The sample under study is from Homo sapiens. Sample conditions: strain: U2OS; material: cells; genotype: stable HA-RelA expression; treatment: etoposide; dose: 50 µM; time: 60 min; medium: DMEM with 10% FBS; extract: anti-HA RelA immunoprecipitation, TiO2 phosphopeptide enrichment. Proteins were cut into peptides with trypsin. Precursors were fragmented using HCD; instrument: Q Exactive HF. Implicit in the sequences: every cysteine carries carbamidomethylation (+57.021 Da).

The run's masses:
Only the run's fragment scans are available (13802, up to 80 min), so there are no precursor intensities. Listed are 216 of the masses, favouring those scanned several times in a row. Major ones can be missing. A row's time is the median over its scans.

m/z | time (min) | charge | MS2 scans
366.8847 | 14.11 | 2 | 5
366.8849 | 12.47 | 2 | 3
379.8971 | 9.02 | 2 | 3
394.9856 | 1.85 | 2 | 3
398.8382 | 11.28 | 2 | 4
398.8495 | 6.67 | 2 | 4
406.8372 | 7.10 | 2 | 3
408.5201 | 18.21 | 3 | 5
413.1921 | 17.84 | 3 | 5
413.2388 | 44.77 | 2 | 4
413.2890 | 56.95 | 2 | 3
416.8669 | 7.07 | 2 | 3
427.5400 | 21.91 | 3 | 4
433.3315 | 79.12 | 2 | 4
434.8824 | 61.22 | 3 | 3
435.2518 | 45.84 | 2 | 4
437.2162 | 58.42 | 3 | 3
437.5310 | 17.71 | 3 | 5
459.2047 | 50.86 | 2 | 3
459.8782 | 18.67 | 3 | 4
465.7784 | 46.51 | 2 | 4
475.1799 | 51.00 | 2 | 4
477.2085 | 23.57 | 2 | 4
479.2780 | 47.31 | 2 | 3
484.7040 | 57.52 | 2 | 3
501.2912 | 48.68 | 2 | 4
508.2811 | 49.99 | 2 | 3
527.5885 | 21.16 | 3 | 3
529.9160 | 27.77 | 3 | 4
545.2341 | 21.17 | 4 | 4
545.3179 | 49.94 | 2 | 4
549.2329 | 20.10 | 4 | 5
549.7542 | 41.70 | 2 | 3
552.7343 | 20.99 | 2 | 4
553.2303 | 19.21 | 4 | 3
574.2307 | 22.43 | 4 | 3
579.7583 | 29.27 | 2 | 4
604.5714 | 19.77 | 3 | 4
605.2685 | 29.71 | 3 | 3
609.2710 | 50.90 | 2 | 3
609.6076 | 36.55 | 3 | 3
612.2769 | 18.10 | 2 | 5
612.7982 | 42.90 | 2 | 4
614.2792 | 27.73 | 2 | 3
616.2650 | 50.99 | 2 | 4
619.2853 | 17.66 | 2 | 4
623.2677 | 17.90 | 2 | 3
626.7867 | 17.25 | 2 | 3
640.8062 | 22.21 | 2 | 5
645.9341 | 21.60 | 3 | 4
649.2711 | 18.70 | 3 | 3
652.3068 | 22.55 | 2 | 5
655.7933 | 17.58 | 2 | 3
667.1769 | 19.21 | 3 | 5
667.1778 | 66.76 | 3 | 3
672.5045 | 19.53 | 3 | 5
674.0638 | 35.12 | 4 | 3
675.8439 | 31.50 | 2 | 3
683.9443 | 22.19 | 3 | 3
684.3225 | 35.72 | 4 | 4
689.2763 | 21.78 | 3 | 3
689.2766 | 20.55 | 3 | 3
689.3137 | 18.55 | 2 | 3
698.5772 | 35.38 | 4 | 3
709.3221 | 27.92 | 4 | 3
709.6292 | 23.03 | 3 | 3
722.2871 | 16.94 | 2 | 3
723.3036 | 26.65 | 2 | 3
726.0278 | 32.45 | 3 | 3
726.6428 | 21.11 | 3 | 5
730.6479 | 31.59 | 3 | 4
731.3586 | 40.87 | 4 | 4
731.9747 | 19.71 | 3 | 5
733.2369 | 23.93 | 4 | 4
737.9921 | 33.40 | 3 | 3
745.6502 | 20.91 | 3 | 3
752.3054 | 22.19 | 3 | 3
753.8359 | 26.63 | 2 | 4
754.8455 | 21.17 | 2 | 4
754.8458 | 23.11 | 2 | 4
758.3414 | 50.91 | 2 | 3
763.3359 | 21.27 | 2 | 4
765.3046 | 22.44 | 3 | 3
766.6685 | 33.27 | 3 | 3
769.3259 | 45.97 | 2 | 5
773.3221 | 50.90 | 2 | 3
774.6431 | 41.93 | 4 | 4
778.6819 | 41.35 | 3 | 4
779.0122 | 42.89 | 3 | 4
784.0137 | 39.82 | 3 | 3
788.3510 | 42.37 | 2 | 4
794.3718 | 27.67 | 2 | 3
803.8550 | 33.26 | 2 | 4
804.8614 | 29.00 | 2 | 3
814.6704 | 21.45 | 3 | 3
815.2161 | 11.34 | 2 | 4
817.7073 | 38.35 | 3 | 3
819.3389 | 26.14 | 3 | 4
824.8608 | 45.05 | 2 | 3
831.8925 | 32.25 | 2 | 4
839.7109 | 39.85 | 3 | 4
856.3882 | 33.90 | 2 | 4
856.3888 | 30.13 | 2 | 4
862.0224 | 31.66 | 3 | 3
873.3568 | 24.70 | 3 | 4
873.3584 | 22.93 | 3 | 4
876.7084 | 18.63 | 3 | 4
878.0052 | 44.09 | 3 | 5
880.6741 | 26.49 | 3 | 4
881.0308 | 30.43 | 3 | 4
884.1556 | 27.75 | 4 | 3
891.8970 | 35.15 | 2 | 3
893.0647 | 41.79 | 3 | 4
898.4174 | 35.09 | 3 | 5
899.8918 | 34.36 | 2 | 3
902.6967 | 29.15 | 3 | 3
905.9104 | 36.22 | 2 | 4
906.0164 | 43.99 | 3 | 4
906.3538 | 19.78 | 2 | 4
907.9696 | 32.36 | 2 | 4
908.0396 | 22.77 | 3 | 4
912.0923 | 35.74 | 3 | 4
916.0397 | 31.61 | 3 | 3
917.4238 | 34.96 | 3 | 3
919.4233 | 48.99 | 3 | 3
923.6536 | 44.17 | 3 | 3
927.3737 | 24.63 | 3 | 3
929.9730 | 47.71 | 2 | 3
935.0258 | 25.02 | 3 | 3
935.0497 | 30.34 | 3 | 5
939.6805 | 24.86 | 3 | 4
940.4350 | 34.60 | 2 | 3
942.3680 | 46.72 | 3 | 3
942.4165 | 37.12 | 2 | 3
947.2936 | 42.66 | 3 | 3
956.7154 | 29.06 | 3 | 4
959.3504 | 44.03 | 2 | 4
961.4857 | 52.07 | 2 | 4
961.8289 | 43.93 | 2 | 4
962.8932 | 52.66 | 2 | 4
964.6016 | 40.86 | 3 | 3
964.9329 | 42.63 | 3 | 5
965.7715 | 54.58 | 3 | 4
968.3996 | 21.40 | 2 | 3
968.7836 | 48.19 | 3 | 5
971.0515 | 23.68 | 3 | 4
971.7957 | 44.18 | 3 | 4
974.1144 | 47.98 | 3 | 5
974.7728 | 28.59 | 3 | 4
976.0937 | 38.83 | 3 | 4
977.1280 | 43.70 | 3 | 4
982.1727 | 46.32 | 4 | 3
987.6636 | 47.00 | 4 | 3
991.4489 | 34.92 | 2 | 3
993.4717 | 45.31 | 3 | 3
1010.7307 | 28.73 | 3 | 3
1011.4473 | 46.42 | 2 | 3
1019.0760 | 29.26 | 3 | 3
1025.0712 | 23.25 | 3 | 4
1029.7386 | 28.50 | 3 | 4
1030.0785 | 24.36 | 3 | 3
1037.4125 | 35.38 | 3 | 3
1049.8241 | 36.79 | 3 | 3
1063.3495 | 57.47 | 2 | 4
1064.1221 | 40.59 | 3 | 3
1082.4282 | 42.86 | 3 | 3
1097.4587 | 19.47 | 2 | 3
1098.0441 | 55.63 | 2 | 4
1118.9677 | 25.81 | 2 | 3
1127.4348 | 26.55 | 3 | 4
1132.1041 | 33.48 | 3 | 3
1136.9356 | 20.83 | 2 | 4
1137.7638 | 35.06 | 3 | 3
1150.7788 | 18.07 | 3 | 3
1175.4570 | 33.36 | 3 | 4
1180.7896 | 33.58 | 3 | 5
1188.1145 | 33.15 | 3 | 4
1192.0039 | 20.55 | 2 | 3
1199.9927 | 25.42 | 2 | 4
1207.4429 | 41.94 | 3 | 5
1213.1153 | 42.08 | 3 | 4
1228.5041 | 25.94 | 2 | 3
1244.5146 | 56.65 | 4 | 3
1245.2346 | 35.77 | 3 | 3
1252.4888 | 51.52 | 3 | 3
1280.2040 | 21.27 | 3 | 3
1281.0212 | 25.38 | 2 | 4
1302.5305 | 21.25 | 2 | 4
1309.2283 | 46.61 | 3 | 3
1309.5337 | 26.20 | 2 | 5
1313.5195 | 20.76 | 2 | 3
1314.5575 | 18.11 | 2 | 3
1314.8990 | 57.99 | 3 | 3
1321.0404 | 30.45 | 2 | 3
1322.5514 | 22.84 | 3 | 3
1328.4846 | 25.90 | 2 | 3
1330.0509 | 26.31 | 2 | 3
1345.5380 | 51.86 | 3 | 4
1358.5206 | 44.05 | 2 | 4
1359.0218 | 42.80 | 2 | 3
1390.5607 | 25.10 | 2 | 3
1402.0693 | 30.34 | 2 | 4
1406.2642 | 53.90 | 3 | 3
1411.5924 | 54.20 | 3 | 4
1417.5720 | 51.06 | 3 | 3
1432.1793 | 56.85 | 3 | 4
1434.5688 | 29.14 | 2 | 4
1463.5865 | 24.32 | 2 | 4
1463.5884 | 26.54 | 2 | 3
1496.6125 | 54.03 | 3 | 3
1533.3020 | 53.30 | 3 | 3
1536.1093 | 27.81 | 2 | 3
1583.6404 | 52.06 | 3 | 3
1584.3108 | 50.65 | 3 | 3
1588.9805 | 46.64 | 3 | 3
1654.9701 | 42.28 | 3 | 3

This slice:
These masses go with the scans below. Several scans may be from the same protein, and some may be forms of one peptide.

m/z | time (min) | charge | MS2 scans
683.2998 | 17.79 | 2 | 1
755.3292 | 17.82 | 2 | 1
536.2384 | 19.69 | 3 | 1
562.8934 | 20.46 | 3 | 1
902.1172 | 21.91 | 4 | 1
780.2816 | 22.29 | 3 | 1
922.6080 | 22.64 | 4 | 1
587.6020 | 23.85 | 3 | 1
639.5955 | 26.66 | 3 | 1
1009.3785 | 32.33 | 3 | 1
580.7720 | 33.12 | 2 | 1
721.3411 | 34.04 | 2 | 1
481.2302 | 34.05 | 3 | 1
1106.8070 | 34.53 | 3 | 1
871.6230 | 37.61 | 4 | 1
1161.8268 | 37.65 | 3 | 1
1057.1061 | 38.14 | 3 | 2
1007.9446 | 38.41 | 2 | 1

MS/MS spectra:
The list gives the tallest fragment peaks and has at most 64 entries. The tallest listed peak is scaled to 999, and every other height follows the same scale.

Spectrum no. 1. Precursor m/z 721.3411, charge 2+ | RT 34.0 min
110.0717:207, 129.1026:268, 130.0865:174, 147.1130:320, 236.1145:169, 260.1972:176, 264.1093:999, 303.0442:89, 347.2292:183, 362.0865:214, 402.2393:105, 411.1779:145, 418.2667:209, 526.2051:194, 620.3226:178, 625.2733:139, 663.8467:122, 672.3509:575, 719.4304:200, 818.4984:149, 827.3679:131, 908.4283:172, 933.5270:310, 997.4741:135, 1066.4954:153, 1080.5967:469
Peptide call: S(ph)GHFDVTTVASIK
Est. probability: 0.99
Peak labels: 147.1130 y1, 260.1972 y2, 347.2292 y3, 418.2667 y4, 719.4304 y7, 818.4984 y8, 933.5270 y9, 1080.5967 y10, 362.0865 b3, 129.1026 y1-H2O, 130.0865 y1-NH3, 264.1093 b3-H3PO4, 411.1779 b4-H3PO4, 526.2051 b5-H3PO4, 625.2733 b6-H3PO4, 827.3679 b8-H3PO4, 997.4741 b10-H3PO4, 672.3509 p-H3PO4++, 110.0717 imm. H

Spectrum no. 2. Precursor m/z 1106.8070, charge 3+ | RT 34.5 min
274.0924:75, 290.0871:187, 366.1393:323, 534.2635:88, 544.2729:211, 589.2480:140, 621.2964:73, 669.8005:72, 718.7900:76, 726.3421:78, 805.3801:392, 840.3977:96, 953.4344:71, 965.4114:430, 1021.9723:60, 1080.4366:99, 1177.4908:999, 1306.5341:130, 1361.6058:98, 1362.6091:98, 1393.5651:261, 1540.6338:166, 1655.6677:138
Peptide call: KKDGDPDS(ph)QEQQLLDFSEPDCPSSSANSR via the M+1 peak
Est. probability: 0.99
Peak labels: 534.2635 y5, 621.2964 y6, 805.3801 y8, 965.4114 y9, 1080.4366 y10, 1177.4908 y11, 589.2480 y11++, 1306.5341 y12, 1393.5651 y13, 1540.6338 y14, 1655.6677 y15, 544.2729 b5, 718.7900 b12++, 953.4344 b9-H3PO4, 669.8005 b12-H3PO4++, 726.3421 b13-H3PO4++, 840.3977 b15-H3PO4++, 1021.9723 b18-H3PO4++

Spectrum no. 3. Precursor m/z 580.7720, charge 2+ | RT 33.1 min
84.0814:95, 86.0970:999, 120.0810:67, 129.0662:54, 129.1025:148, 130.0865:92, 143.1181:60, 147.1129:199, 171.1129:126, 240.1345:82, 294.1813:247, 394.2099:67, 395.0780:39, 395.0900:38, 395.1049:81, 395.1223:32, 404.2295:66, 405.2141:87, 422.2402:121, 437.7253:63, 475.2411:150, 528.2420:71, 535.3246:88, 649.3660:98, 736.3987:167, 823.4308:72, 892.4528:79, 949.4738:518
Peptide call: LGS(ph)SSNLQFK
Est. probability: 0.98
Peak labels: 147.1129 y1, 294.1813 y2, 422.2402 y3, 535.3246 y4, 649.3660 y5, 736.3987 y6, 823.4308 y7, 171.1129 b2, 129.1025 y1-H2O, 130.0865 y1-NH3, 404.2295 y3-H2O, 405.2141 y3-NH3, 892.4528 y8-H3PO4, 949.4738 y9-H3PO4, 475.2411 y9-H3PO4++, 240.1345 b3-H3PO4, 528.2420 b6-H3PO4, 143.1181 a2, 84.0814 imm. K-NH3, 86.0970 imm. L/I, 120.0810 imm. F

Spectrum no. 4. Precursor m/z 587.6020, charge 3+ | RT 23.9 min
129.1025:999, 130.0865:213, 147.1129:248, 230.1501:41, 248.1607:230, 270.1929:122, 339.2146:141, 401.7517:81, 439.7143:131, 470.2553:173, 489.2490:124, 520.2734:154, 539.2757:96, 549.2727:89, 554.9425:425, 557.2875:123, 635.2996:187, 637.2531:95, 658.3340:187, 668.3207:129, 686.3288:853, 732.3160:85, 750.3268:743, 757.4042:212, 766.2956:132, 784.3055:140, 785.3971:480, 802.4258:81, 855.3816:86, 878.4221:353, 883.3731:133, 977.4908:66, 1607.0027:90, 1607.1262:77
Peptide call: RLS(ph)MSEVKDDNSATK
Est. probability: 0.99
Peak labels: 147.1129 y1, 248.1607 y2, 520.2734 y5, 635.2996 y6, 750.3268 y7, 878.4221 y8, 439.7143 y8++, 977.4908 y9, 489.2490 y9++, 270.1929 b2, 784.3055 b6, 883.3731 b7, 129.1025 y1-H2O, 130.0865 y1-NH3, 230.1501 y2-H2O, 732.3160 y7-H2O, 339.2146 b3-H3PO4, 470.2553 b4-H3PO4, 557.2875 b5-H3PO4, 637.2531 b5-H2O, 686.3288 b6-H3PO4, 766.2956 b6-H2O, 785.3971 b7-H3PO4, 855.3816 a7, 554.9425 p-H3PO4+++

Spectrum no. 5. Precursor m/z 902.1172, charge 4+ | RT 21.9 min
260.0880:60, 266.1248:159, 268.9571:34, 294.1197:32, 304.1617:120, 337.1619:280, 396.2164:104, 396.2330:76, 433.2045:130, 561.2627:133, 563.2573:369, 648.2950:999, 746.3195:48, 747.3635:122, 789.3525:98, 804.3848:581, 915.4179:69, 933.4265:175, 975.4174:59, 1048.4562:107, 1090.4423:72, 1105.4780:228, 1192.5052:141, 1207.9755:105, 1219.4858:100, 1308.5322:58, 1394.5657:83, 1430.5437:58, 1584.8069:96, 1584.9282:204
Peptide call: AHGAPEPEGEDEKSGPCSSSSDSDSGDEGVSQEER
Est. probability: 0.99
Peak labels: 304.1617 y2, 433.2045 y3, 561.2627 y4, 648.2950 y5, 747.3635 y6, 804.3848 y7, 933.4265 y8, 1048.4562 y9, 1105.4780 y10, 1192.5052 y11, 1394.5657 y13, 266.1248 b3, 337.1619 b4, 563.2573 b6, 789.3525 b8, 975.4174 b10, 1090.4423 b11, 1219.4858 b12, 746.3195 b15++, 915.4179 y8-H2O, 260.0880 internal-DSG

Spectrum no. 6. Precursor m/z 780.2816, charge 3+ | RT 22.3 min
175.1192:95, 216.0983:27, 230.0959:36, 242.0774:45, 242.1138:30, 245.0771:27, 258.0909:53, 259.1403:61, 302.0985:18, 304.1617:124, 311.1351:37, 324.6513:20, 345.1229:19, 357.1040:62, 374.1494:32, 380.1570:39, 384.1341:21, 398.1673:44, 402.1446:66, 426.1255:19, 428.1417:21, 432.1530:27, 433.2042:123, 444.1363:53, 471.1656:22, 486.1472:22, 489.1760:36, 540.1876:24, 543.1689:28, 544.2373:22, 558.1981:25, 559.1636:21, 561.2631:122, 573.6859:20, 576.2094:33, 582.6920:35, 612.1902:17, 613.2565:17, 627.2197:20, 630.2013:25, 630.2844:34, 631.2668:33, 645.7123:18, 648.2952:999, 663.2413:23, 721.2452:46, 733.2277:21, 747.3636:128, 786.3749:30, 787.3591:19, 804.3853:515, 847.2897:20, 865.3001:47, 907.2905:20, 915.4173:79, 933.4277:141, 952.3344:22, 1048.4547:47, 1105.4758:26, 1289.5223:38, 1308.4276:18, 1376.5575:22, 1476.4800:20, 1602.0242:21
Relative to scan 5, this peptide measures about 1266.62 Da lighter. The peaks in common include that scan's y3, y4, y5, y6, y7, y8, y9 and y10.
Peptide call: SGPCSSSSDSDS(ph)GDEGVSQEER
Est. probability: 0.90
Lower-ranked matches: SGPCSSSSDS(ph)DSGDEGVSQEER, 0.05
Localization is not certain.
Peak labels (top candidate): 175.1192 y1, 304.1617 y2, 433.2042 y3, 561.2631 y4, 648.2952 y5, 324.6513 y5++, 747.3636 y6, 804.3853 y7, 933.4277 y8, 1048.4547 y9, 1105.4758 y10, 242.1138 b3, 402.1446 b4, 489.1760 b5, 576.2094 b6, 663.2413 b7, 865.3001 b9, 952.3344 b10, 544.2373 y4-NH3, 630.2844 y5-H2O, 631.2668 y5-NH3, 786.3749 y7-H2O, 787.3591 y7-NH3, 915.4173 y8-H2O, 1289.5223 y12-H3PO4, 1376.5575 y13-H3PO4, 384.1341 b4-H2O, 471.1656 b5-H2O, 558.1981 b6-H2O, 847.2897 b9-H2O, 1308.4276 b14-H3PO4, 374.1494 a4, 216.0983 internal-SQ, 230.0959 internal-PC-CO, 245.0771 internal-DE, 258.0909 internal-PC, 302.0985 internal-GDE, 345.1229 internal-PCS, 432.1530 internal-PCSS

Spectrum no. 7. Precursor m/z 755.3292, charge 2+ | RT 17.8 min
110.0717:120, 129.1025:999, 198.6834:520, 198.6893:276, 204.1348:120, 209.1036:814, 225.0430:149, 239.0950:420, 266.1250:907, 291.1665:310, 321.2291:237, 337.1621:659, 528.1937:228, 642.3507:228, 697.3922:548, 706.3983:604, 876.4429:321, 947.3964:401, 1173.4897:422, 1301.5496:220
Peptide call: AHGAPEPEGEDEKSG
Est. probability: 0.90
Peak labels: 291.1665 y3, 947.3964 y9, 1173.4897 y11, 1301.5496 y13, 209.1036 b2, 266.1250 b3, 337.1621 b4, 528.1937 internal-PEGED, 110.0717 imm. H

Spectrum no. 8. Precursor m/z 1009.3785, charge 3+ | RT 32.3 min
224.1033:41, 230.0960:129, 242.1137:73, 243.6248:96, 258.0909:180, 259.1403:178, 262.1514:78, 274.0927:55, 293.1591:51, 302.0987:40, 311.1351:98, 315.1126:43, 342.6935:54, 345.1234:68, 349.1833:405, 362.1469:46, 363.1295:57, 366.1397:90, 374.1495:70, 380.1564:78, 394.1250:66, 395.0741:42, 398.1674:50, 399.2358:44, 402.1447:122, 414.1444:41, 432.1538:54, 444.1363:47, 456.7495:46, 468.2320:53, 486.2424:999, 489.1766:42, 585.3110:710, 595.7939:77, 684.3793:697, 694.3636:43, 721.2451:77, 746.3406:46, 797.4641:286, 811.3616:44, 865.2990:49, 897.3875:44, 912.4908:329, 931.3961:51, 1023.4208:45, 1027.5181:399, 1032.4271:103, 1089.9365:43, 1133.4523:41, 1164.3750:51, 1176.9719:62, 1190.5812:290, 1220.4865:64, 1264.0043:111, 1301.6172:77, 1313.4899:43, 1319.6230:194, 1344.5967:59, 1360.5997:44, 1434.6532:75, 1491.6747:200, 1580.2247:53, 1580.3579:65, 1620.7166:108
Peptide call: SGPCSSSSDSDS(ph)GDEGDEYDDIVVHSSR
Est. probability: 0.90
Lower-ranked matches: SGPCSSSSDS(ph)DSGDEGDEYDDIVVHSSR, 0.10
Localization is not certain.
Peak labels (top candidate): 262.1514 y2, 349.1833 y3, 486.2424 y4, 243.6248 y4++, 585.3110 y5, 293.1591 y5++, 684.3793 y6, 342.6935 y6++, 797.4641 y7, 399.2358 y7++, 912.4908 y8, 456.7495 y8++, 1027.5181 y9, 1190.5812 y10, 595.7939 y10++, 1319.6230 y11, 1434.6532 y12, 1491.6747 y13, 746.3406 y13++, 1620.7166 y14, 242.1137 b3, 402.1447 b4, 489.1766 b5, 865.2990 b9, 468.2320 y4-H2O, 1301.6172 y11-H2O, 931.3961 y17-H3PO4++, 1032.4271 y19-H3PO4++, 1089.9365 y20-H3PO4++, 1133.4523 y21-H3PO4++, 1176.9719 y22-H3PO4++, 1220.4865 y23-H3PO4++, 1264.0043 y24-H3PO4++, 224.1033 b3-H2O, 374.1495 a4, 230.0960 internal-PC-CO, 258.0909 internal-PC, 302.0987 internal-GDE, 315.1126 internal-GPC, 345.1234 internal-PCS, 394.1250 internal-YDD, 432.1538 internal-PCSS

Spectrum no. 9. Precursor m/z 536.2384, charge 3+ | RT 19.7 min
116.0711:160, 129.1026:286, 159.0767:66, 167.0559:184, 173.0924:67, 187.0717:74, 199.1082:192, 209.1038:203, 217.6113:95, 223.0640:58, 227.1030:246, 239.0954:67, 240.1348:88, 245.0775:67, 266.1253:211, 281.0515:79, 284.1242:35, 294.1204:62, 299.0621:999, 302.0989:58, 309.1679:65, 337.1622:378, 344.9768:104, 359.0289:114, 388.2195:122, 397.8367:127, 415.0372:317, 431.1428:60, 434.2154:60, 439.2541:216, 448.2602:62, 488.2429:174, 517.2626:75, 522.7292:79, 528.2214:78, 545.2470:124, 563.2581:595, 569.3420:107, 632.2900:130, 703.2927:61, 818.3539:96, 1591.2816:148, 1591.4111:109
Compared with scan 7, this peptide measures about 97.05 Da heavier. Shared peaks include scan 7's b2, b3 and b4. Moved by the same mass: that scan's y3 to 388.2195 (y4 here).
Peptide call: AHGAPEPEGEDEKSGP
Est. probability: 0.99
Peak labels: 116.0711 y1, 173.0924 y2, 388.2195 y4, 517.2626 y5, 632.2900 y6, 818.3539 y8, 522.7292 y10++, 209.1038 b2, 266.1253 b3, 337.1622 b4, 434.2154 b5, 217.6113 b5++, 563.2581 b6, 545.2470 b6-H2O, 309.1679 a4, 284.1242 internal-PEG, 302.0989 internal-GED, 431.1428 internal-EGED

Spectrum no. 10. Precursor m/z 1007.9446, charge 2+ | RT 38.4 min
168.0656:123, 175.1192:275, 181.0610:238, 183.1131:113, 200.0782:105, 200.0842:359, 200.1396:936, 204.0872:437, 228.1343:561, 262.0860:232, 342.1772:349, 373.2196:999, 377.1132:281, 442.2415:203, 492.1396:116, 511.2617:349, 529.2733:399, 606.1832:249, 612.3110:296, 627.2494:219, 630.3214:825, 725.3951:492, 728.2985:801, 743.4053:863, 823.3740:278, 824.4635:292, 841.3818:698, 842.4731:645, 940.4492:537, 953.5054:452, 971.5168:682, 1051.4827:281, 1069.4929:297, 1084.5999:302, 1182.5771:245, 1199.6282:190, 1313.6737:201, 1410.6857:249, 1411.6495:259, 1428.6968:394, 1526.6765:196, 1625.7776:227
Peptide call: NINM(ox)DNDLEVLTSS(ph)PTR
Est. probability: 0.98
Peak labels: 175.1192 y1, 373.2196 y3, 627.2494 y5, 728.2985 y6, 841.3818 y7, 940.4492 y8, 1069.4929 y9, 1182.5771 y10, 1411.6495 y12, 1526.6765 y13, 228.1343 b2, 342.1772 b3, 442.2415 y4-H3PO4, 529.2733 y5-H3PO4, 630.3214 y6-H3PO4, 743.4053 y7-H3PO4, 823.3740 y7-H2O, 842.4731 y8-H3PO4, 971.5168 y9-H3PO4, 1051.4827 y9-H2O, 1084.5999 y10-H3PO4, 1199.6282 y11-H3PO4, 1313.6737 y12-H3PO4, 1428.6968 y13-H3PO4, 200.1396 a2, 262.0860 internal-NM(ox), 377.1132 internal-NM(ox)D, 492.1396 internal-M(ox)DND

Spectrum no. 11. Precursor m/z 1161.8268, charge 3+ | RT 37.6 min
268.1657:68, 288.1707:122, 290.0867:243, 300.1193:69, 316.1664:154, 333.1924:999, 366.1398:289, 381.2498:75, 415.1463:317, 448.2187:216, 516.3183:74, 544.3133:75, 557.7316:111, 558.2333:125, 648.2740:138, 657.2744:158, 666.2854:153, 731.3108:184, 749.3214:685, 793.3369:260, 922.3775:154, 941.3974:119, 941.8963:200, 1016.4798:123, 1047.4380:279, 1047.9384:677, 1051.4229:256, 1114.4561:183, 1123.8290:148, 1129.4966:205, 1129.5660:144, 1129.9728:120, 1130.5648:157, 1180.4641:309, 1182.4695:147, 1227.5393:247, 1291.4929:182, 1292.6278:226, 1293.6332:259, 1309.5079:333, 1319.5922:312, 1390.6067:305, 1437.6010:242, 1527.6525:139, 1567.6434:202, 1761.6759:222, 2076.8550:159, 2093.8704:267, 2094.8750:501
Peptide call: TPDTNHT(ph)PVALYPDSDLEKEEEESEEDWK
Est. probability: 0.65
Lower-ranked matches: T(ph)PDTNHTPVALYPDSDLEKEEEESEEDWK, 0.25
Localization is not certain.
Peak labels (top candidate): 333.1924 y2, 448.2187 y3, 793.3369 y6, 922.3775 y7, 1051.4229 y8, 1180.4641 y9, 1309.5079 y10, 1437.6010 y11, 941.3974 y15++, 2093.8704 y17, 1047.4380 y17++, 666.2854 b6, 1114.4561 b10, 557.7316 b10++, 1227.5393 b11, 1390.6067 b12, 316.1664 y2-NH3, 1291.4929 y10-H2O, 2076.8550 y17-NH3, 648.2740 b6-H2O, 749.3214 b7-H3PO4, 415.1463 b7-H2O++, 1016.4798 b10-H3PO4, 1129.5660 b11-H3PO4, 1292.6278 b12-H3PO4, 1567.6434 b27-NH3++, 268.1657 internal-PVA, 300.1193 internal-PDS, 381.2498 internal-PVAL, 544.3133 internal-PVALY, 657.2744 internal-PDSDLE, 558.2333 b10++ iso1, 941.8963 y15++ iso1, 1047.9384 y17++ iso1, 1130.5648 b11-H3PO4 iso1, 1293.6332 b12-H3PO4 iso1, 2094.8750 y17 iso1

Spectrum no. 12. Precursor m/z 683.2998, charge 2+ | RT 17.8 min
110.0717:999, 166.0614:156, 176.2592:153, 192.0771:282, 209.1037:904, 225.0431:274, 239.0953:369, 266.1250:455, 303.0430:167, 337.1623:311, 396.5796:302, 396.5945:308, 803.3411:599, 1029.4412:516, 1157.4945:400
Relative to scan 7, the neutral mass is about 144.06 Da lighter. The peaks in common include scan 7's b2, b3 and b4. Shifted by that mass: that scan's y9 to 803.3411 (y7 here), y11 to 1029.4412 (y9 here), y13 to 1157.4945 (y11 here).
Peptide call: AHGAPEPEGEDEK
Est. probability: 0.90
Peak labels: 803.3411 y7, 1029.4412 y9, 1157.4945 y11, 209.1037 b2, 266.1250 b3, 337.1623 b4, 110.0717 imm. H

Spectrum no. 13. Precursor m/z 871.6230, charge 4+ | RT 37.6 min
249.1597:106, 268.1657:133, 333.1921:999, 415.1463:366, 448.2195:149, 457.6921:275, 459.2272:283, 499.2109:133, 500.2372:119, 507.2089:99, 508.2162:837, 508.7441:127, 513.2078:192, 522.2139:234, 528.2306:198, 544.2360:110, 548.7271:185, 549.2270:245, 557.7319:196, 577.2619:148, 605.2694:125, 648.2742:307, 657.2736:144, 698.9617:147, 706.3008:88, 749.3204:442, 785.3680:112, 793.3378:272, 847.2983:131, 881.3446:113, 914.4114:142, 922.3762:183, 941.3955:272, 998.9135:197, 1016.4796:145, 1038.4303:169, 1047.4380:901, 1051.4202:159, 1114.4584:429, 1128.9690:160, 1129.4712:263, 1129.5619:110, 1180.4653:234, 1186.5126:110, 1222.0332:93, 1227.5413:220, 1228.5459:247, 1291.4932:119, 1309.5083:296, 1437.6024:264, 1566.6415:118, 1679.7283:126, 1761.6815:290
Peptide call: T(ph)PDTNHTPVALYPDSDLEKEEEESEEDWK
Est. probability: 0.80
Lower-ranked matches: TPDT(ph)NHTPVALYPDSDLEKEEEESEEDWK, 0.15
Localization is not certain.
Peak labels (top candidate): 333.1921 y2, 448.2195 y3, 577.2619 y4, 706.3008 y5, 793.3378 y6, 922.3762 y7, 1051.4202 y8, 1180.4653 y9, 1309.5083 y10, 1437.6024 y11, 1566.6415 y12, 1679.7283 y13, 941.3955 y15++, 998.9135 y16++, 1047.4380 y17++, 1128.9690 y18++, 847.2983 b7, 522.2139 b9++, 1114.4584 b10, 557.7319 b10++, 1227.5413 b11, 1291.4932 y10-H2O, 1038.4303 y17-H2O++, 648.2742 b6-H3PO4, 749.3204 b7-H3PO4, 415.1463 b7-H2O++, 513.2078 b9-H2O++, 1016.4796 b10-H3PO4, 508.7441 b10-H3PO4++, 548.7271 b10-H2O++, 1129.5619 b11-H3PO4, 605.2694 b11-H2O++, 268.1657 internal-PVA, 528.2306 internal-PDSDL, 657.2736 internal-PDSDLE, 549.2270 b10-H2O++ iso1, 1129.4712 y18++ iso1, 1228.5459 b11 iso1

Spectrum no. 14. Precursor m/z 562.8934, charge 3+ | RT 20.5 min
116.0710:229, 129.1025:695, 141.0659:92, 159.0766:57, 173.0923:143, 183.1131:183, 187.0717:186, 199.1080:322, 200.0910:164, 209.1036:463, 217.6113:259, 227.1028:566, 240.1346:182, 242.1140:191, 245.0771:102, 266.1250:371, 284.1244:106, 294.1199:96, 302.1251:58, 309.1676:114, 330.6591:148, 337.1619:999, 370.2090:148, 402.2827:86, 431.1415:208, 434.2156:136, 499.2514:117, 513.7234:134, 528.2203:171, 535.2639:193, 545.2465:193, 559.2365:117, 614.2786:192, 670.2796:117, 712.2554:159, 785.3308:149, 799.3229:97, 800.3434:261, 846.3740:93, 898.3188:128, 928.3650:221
Compared with scan 9, this peptide measures about 79.97 Da heavier. Shared peaks include scan 9's b2, b3, b4, b5, b5++, y1 and y2. Moved by the same mass: scan 9's y6 to 712.2554, y8 to 898.3188.
Peptide call: AHGAPEPEGEDEKS(ph)GP
Est. probability: 0.99
Peak labels: 116.0710 y1, 173.0923 y2, 712.2554 y6, 898.3188 y8, 209.1036 b2, 266.1250 b3, 337.1619 b4, 434.2156 b5, 217.6113 b5++, 330.6591 b7++, 846.3740 b9, 242.1140 y3-H3PO4, 370.2090 y4-H3PO4, 499.2514 y5-H3PO4, 614.2786 y6-H3PO4, 800.3434 y8-H3PO4, 513.7234 y10-H3PO4++, 545.2465 b6-H2O, 309.1676 a4, 159.0766 internal-EG-CO, 187.0717 internal-EG, 199.1080 internal-PE-CO, 227.1028 internal-PE, 245.0771 internal-ED, 284.1244 internal-PEG, 431.1415 internal-EGED

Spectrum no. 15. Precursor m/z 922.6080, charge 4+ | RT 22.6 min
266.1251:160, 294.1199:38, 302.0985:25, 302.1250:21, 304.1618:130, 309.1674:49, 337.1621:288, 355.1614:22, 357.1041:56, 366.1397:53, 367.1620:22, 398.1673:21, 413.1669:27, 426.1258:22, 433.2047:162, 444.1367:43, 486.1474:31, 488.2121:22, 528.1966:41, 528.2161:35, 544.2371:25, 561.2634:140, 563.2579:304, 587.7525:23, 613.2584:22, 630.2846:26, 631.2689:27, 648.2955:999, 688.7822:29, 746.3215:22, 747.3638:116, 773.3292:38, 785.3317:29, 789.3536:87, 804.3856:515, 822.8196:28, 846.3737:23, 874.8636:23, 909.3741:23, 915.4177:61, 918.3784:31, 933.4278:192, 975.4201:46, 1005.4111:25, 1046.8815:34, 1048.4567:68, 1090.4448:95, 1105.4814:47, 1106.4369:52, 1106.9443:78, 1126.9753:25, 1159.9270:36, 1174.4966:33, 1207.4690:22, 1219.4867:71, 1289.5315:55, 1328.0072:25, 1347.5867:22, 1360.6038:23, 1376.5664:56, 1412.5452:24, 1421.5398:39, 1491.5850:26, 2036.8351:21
Peptide call: AHGAPEPEGEDEKSGPCSSSSDSDS(ph)GDEGVSQEER via the M+2 peak
Est. probability: 0.98
Peak labels: 304.1618 y2, 433.2047 y3, 561.2634 y4, 648.2955 y5, 747.3638 y6, 804.3856 y7, 933.4278 y8, 1048.4567 y9, 1105.4814 y10, 266.1251 b3, 337.1621 b4, 563.2579 b6, 789.3536 b8, 846.3737 b9, 975.4201 b10, 488.2121 b10++, 1090.4448 b11, 1219.4867 b12, 1347.5867 b13, 746.3215 b15++, 874.8636 b17++, 918.3784 b18++, 1005.4111 b20++, 1106.4369 b22++, 1207.4690 b24++, 544.2371 y4-NH3, 630.2846 y5-H2O, 631.2689 y5-NH3, 915.4177 y8-H2O, 1174.4966 y11-H3PO4, 587.7525 y11-H3PO4++, 1289.5315 y12-H3PO4, 1376.5664 y13-H3PO4, 688.7822 y13-H3PO4++, 1491.5850 y14-H3PO4, 909.3741 b18-H2O++, 1328.0072 b27-H3PO4++, 309.1674 a4, 302.0985 internal-GED, 355.1614 internal-GAPE, 413.1669 internal-EPEG, 528.1966 internal-PEGED, 1106.9443 b22++ iso1

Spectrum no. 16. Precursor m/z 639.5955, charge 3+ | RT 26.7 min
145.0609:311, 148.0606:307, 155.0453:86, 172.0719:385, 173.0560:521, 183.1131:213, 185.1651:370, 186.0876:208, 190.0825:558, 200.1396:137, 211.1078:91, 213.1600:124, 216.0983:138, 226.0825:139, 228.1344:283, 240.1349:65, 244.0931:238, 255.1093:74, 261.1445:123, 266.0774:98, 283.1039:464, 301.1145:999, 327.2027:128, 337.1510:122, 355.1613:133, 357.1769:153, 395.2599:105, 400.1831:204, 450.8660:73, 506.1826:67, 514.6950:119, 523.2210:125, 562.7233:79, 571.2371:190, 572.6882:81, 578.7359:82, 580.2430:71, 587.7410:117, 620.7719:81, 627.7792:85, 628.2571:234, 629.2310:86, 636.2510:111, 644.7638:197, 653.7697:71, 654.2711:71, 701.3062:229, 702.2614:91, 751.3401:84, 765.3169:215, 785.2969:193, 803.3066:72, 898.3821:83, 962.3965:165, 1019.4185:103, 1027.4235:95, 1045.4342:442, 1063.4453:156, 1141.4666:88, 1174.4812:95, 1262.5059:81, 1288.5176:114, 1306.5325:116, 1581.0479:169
Peptide call: DGQVINETS(ph)QHHDDLE
Est. probability: 0.95
Lower-ranked matches: DGQVINET(ph)SQHHDDLE, 0.05
Localization is not certain.
Peak labels (top candidate): 148.0606 y1, 261.1445 y2, 628.2571 y5, 765.3169 y6, 173.0560 b2, 301.1145 b3, 400.1831 b4, 962.3965 y8-H3PO4, 1063.4453 y9-H3PO4, 1306.5325 y11-H3PO4, 653.7697 y11-H3PO4++, 155.0453 b2-H2O, 283.1039 b3-H2O, 636.2510 b11-H2O++, 145.0609 a2, 327.2027 internal-VIN, 357.1769 internal-INE, 654.2711 y11-H3PO4++ iso1

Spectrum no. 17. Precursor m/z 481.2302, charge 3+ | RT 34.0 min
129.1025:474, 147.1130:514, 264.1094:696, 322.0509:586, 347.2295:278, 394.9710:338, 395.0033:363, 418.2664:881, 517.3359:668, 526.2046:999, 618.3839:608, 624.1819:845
Same neutral mass as scan 1, at another charge and at about the same time. Recurring here: scan 1's y1, y3 and y4.
Peptide call: S(ph)GHFDVTTVASIK
Est. probability: 0.99
Peak labels: 147.1130 y1, 347.2295 y3, 418.2664 y4, 517.3359 y5, 618.3839 y6, 624.1819 b5, 129.1025 y1-H2O, 264.1094 b3-H3PO4, 526.2046 b5-H3PO4

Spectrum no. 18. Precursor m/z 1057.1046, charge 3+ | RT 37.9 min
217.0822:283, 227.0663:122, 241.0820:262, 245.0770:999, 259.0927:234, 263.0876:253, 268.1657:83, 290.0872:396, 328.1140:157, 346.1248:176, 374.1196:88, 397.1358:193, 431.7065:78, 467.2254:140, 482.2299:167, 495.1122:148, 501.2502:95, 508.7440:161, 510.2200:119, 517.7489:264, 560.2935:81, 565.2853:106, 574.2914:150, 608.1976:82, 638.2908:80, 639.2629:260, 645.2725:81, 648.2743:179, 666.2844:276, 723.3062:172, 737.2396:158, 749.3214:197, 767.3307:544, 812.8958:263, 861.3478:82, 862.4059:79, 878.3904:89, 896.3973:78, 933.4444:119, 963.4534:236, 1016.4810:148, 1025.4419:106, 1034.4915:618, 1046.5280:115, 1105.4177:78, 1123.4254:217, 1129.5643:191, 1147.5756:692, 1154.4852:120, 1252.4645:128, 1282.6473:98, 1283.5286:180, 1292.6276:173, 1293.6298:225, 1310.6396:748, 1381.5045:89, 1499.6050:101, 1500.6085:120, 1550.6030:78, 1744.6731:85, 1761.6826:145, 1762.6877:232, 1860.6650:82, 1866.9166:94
Peptide call: TPDTNHTPVALYPDS(ph)DLEKEEEESEED
Est. probability: 0.90
Peak labels: 263.0876 y2, 1123.4254 y9, 1252.4645 y10, 666.2844 b6, 767.3307 b7, 963.4534 b9, 482.2299 b9++, 1034.4915 b10, 517.7489 b10++, 1147.5756 b11, 574.2914 b11++, 1310.6396 b12, 245.0770 y2-H2O, 374.1196 y3-H2O, 1105.4177 y9-H2O, 1761.6826 y15-H3PO4, 648.2743 b6-H2O, 749.3214 b7-H2O, 1016.4810 b10-H2O, 508.7440 b10-H2O++, 1129.5643 b11-H2O, 565.2853 b11-H2O++, 1292.6276 b12-H2O, 638.2908 a6, 1282.6473 a12, 217.0822 internal-DT, 241.0820 internal-EE-H2O, 259.0927 internal-EE, 268.1657 internal-PVA, 328.1140 internal-EES-H2O, 346.1248 internal-EES, 495.1122 internal-PDS(ph)D, 608.1976 internal-PDS(ph)DL, 737.2396 internal-PDS(ph)DLE, 1293.6298 b12-H2O iso1, 1762.6877 y15-H3PO4 iso1

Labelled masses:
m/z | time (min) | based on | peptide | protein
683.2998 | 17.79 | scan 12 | AHGAPEPEGEDEK | NFKBIB
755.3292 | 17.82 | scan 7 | AHGAPEPEGEDEKSG | NFKBIB
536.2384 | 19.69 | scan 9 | AHGAPEPEGEDEKSGP | NFKBIB
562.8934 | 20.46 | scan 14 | AHGAPEPEGEDEKS(ph)GP | NFKBIB
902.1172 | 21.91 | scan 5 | AHGAPEPEGEDEKSGPCSSSSDSDSGDEGVSQEER | a variant or close relative of NFKBIB
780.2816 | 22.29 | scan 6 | SGPCSSSSDSDS(ph)GDEGVSQEER (site uncertain) | a variant or close relative of NFKBIB
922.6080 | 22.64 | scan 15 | AHGAPEPEGEDEKSGPCSSSSDSDS(ph)GDEGVSQEER via the M+2 peak | a variant or close relative of NFKBIB
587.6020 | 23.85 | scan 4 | RLS(ph)MSEVKDDNSATK | DLG5
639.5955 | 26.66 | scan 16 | DGQVINETS(ph)QHHDDLE (site uncertain) | VIM
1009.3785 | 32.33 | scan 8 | SGPCSSSSDSDS(ph)GDEGDEYDDIVVHSSR (site uncertain) | NFKBIB
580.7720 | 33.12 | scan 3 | LGS(ph)SSNLQFK | DLG5
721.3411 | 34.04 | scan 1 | S(ph)GHFDVTTVASIK | DLG5
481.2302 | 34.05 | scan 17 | S(ph)GHFDVTTVASIK | DLG5
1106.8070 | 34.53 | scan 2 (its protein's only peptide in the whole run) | KKDGDPDS(ph)QEQQLLDFSEPDCPSSSANSR via the M+1 peak | E2F7 (rests on one peptide)
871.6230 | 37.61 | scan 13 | T(ph)PDTNHTPVALYPDSDLEKEEEESEEDWK (site uncertain) | NFKBIB
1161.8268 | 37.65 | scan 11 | TPDTNHT(ph)PVALYPDSDLEKEEEESEEDWK (site uncertain) | NFKBIB
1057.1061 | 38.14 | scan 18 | TPDTNHTPVALYPDS(ph)DLEKEEEESEED | NFKBIB
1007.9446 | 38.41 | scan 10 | NINM(ox)DNDLEVLTSS(ph)PTR | USP16

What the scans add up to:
- Scans 1, 3, 4 and 17: 3 peptides of Disks large homolog 5 (DLG5, Q8TDM6). These scans cover residues 1261-1270, 1664-1678 and 1795-1807 of its 1919 residues.
- Scans 5, 6, 7, 8, 9, 11, 12, 13, 14, 15 and 18: 8 peptides of NF-kappa-B inhibitor beta (NFKBIB, Q15653) or of its close relatives.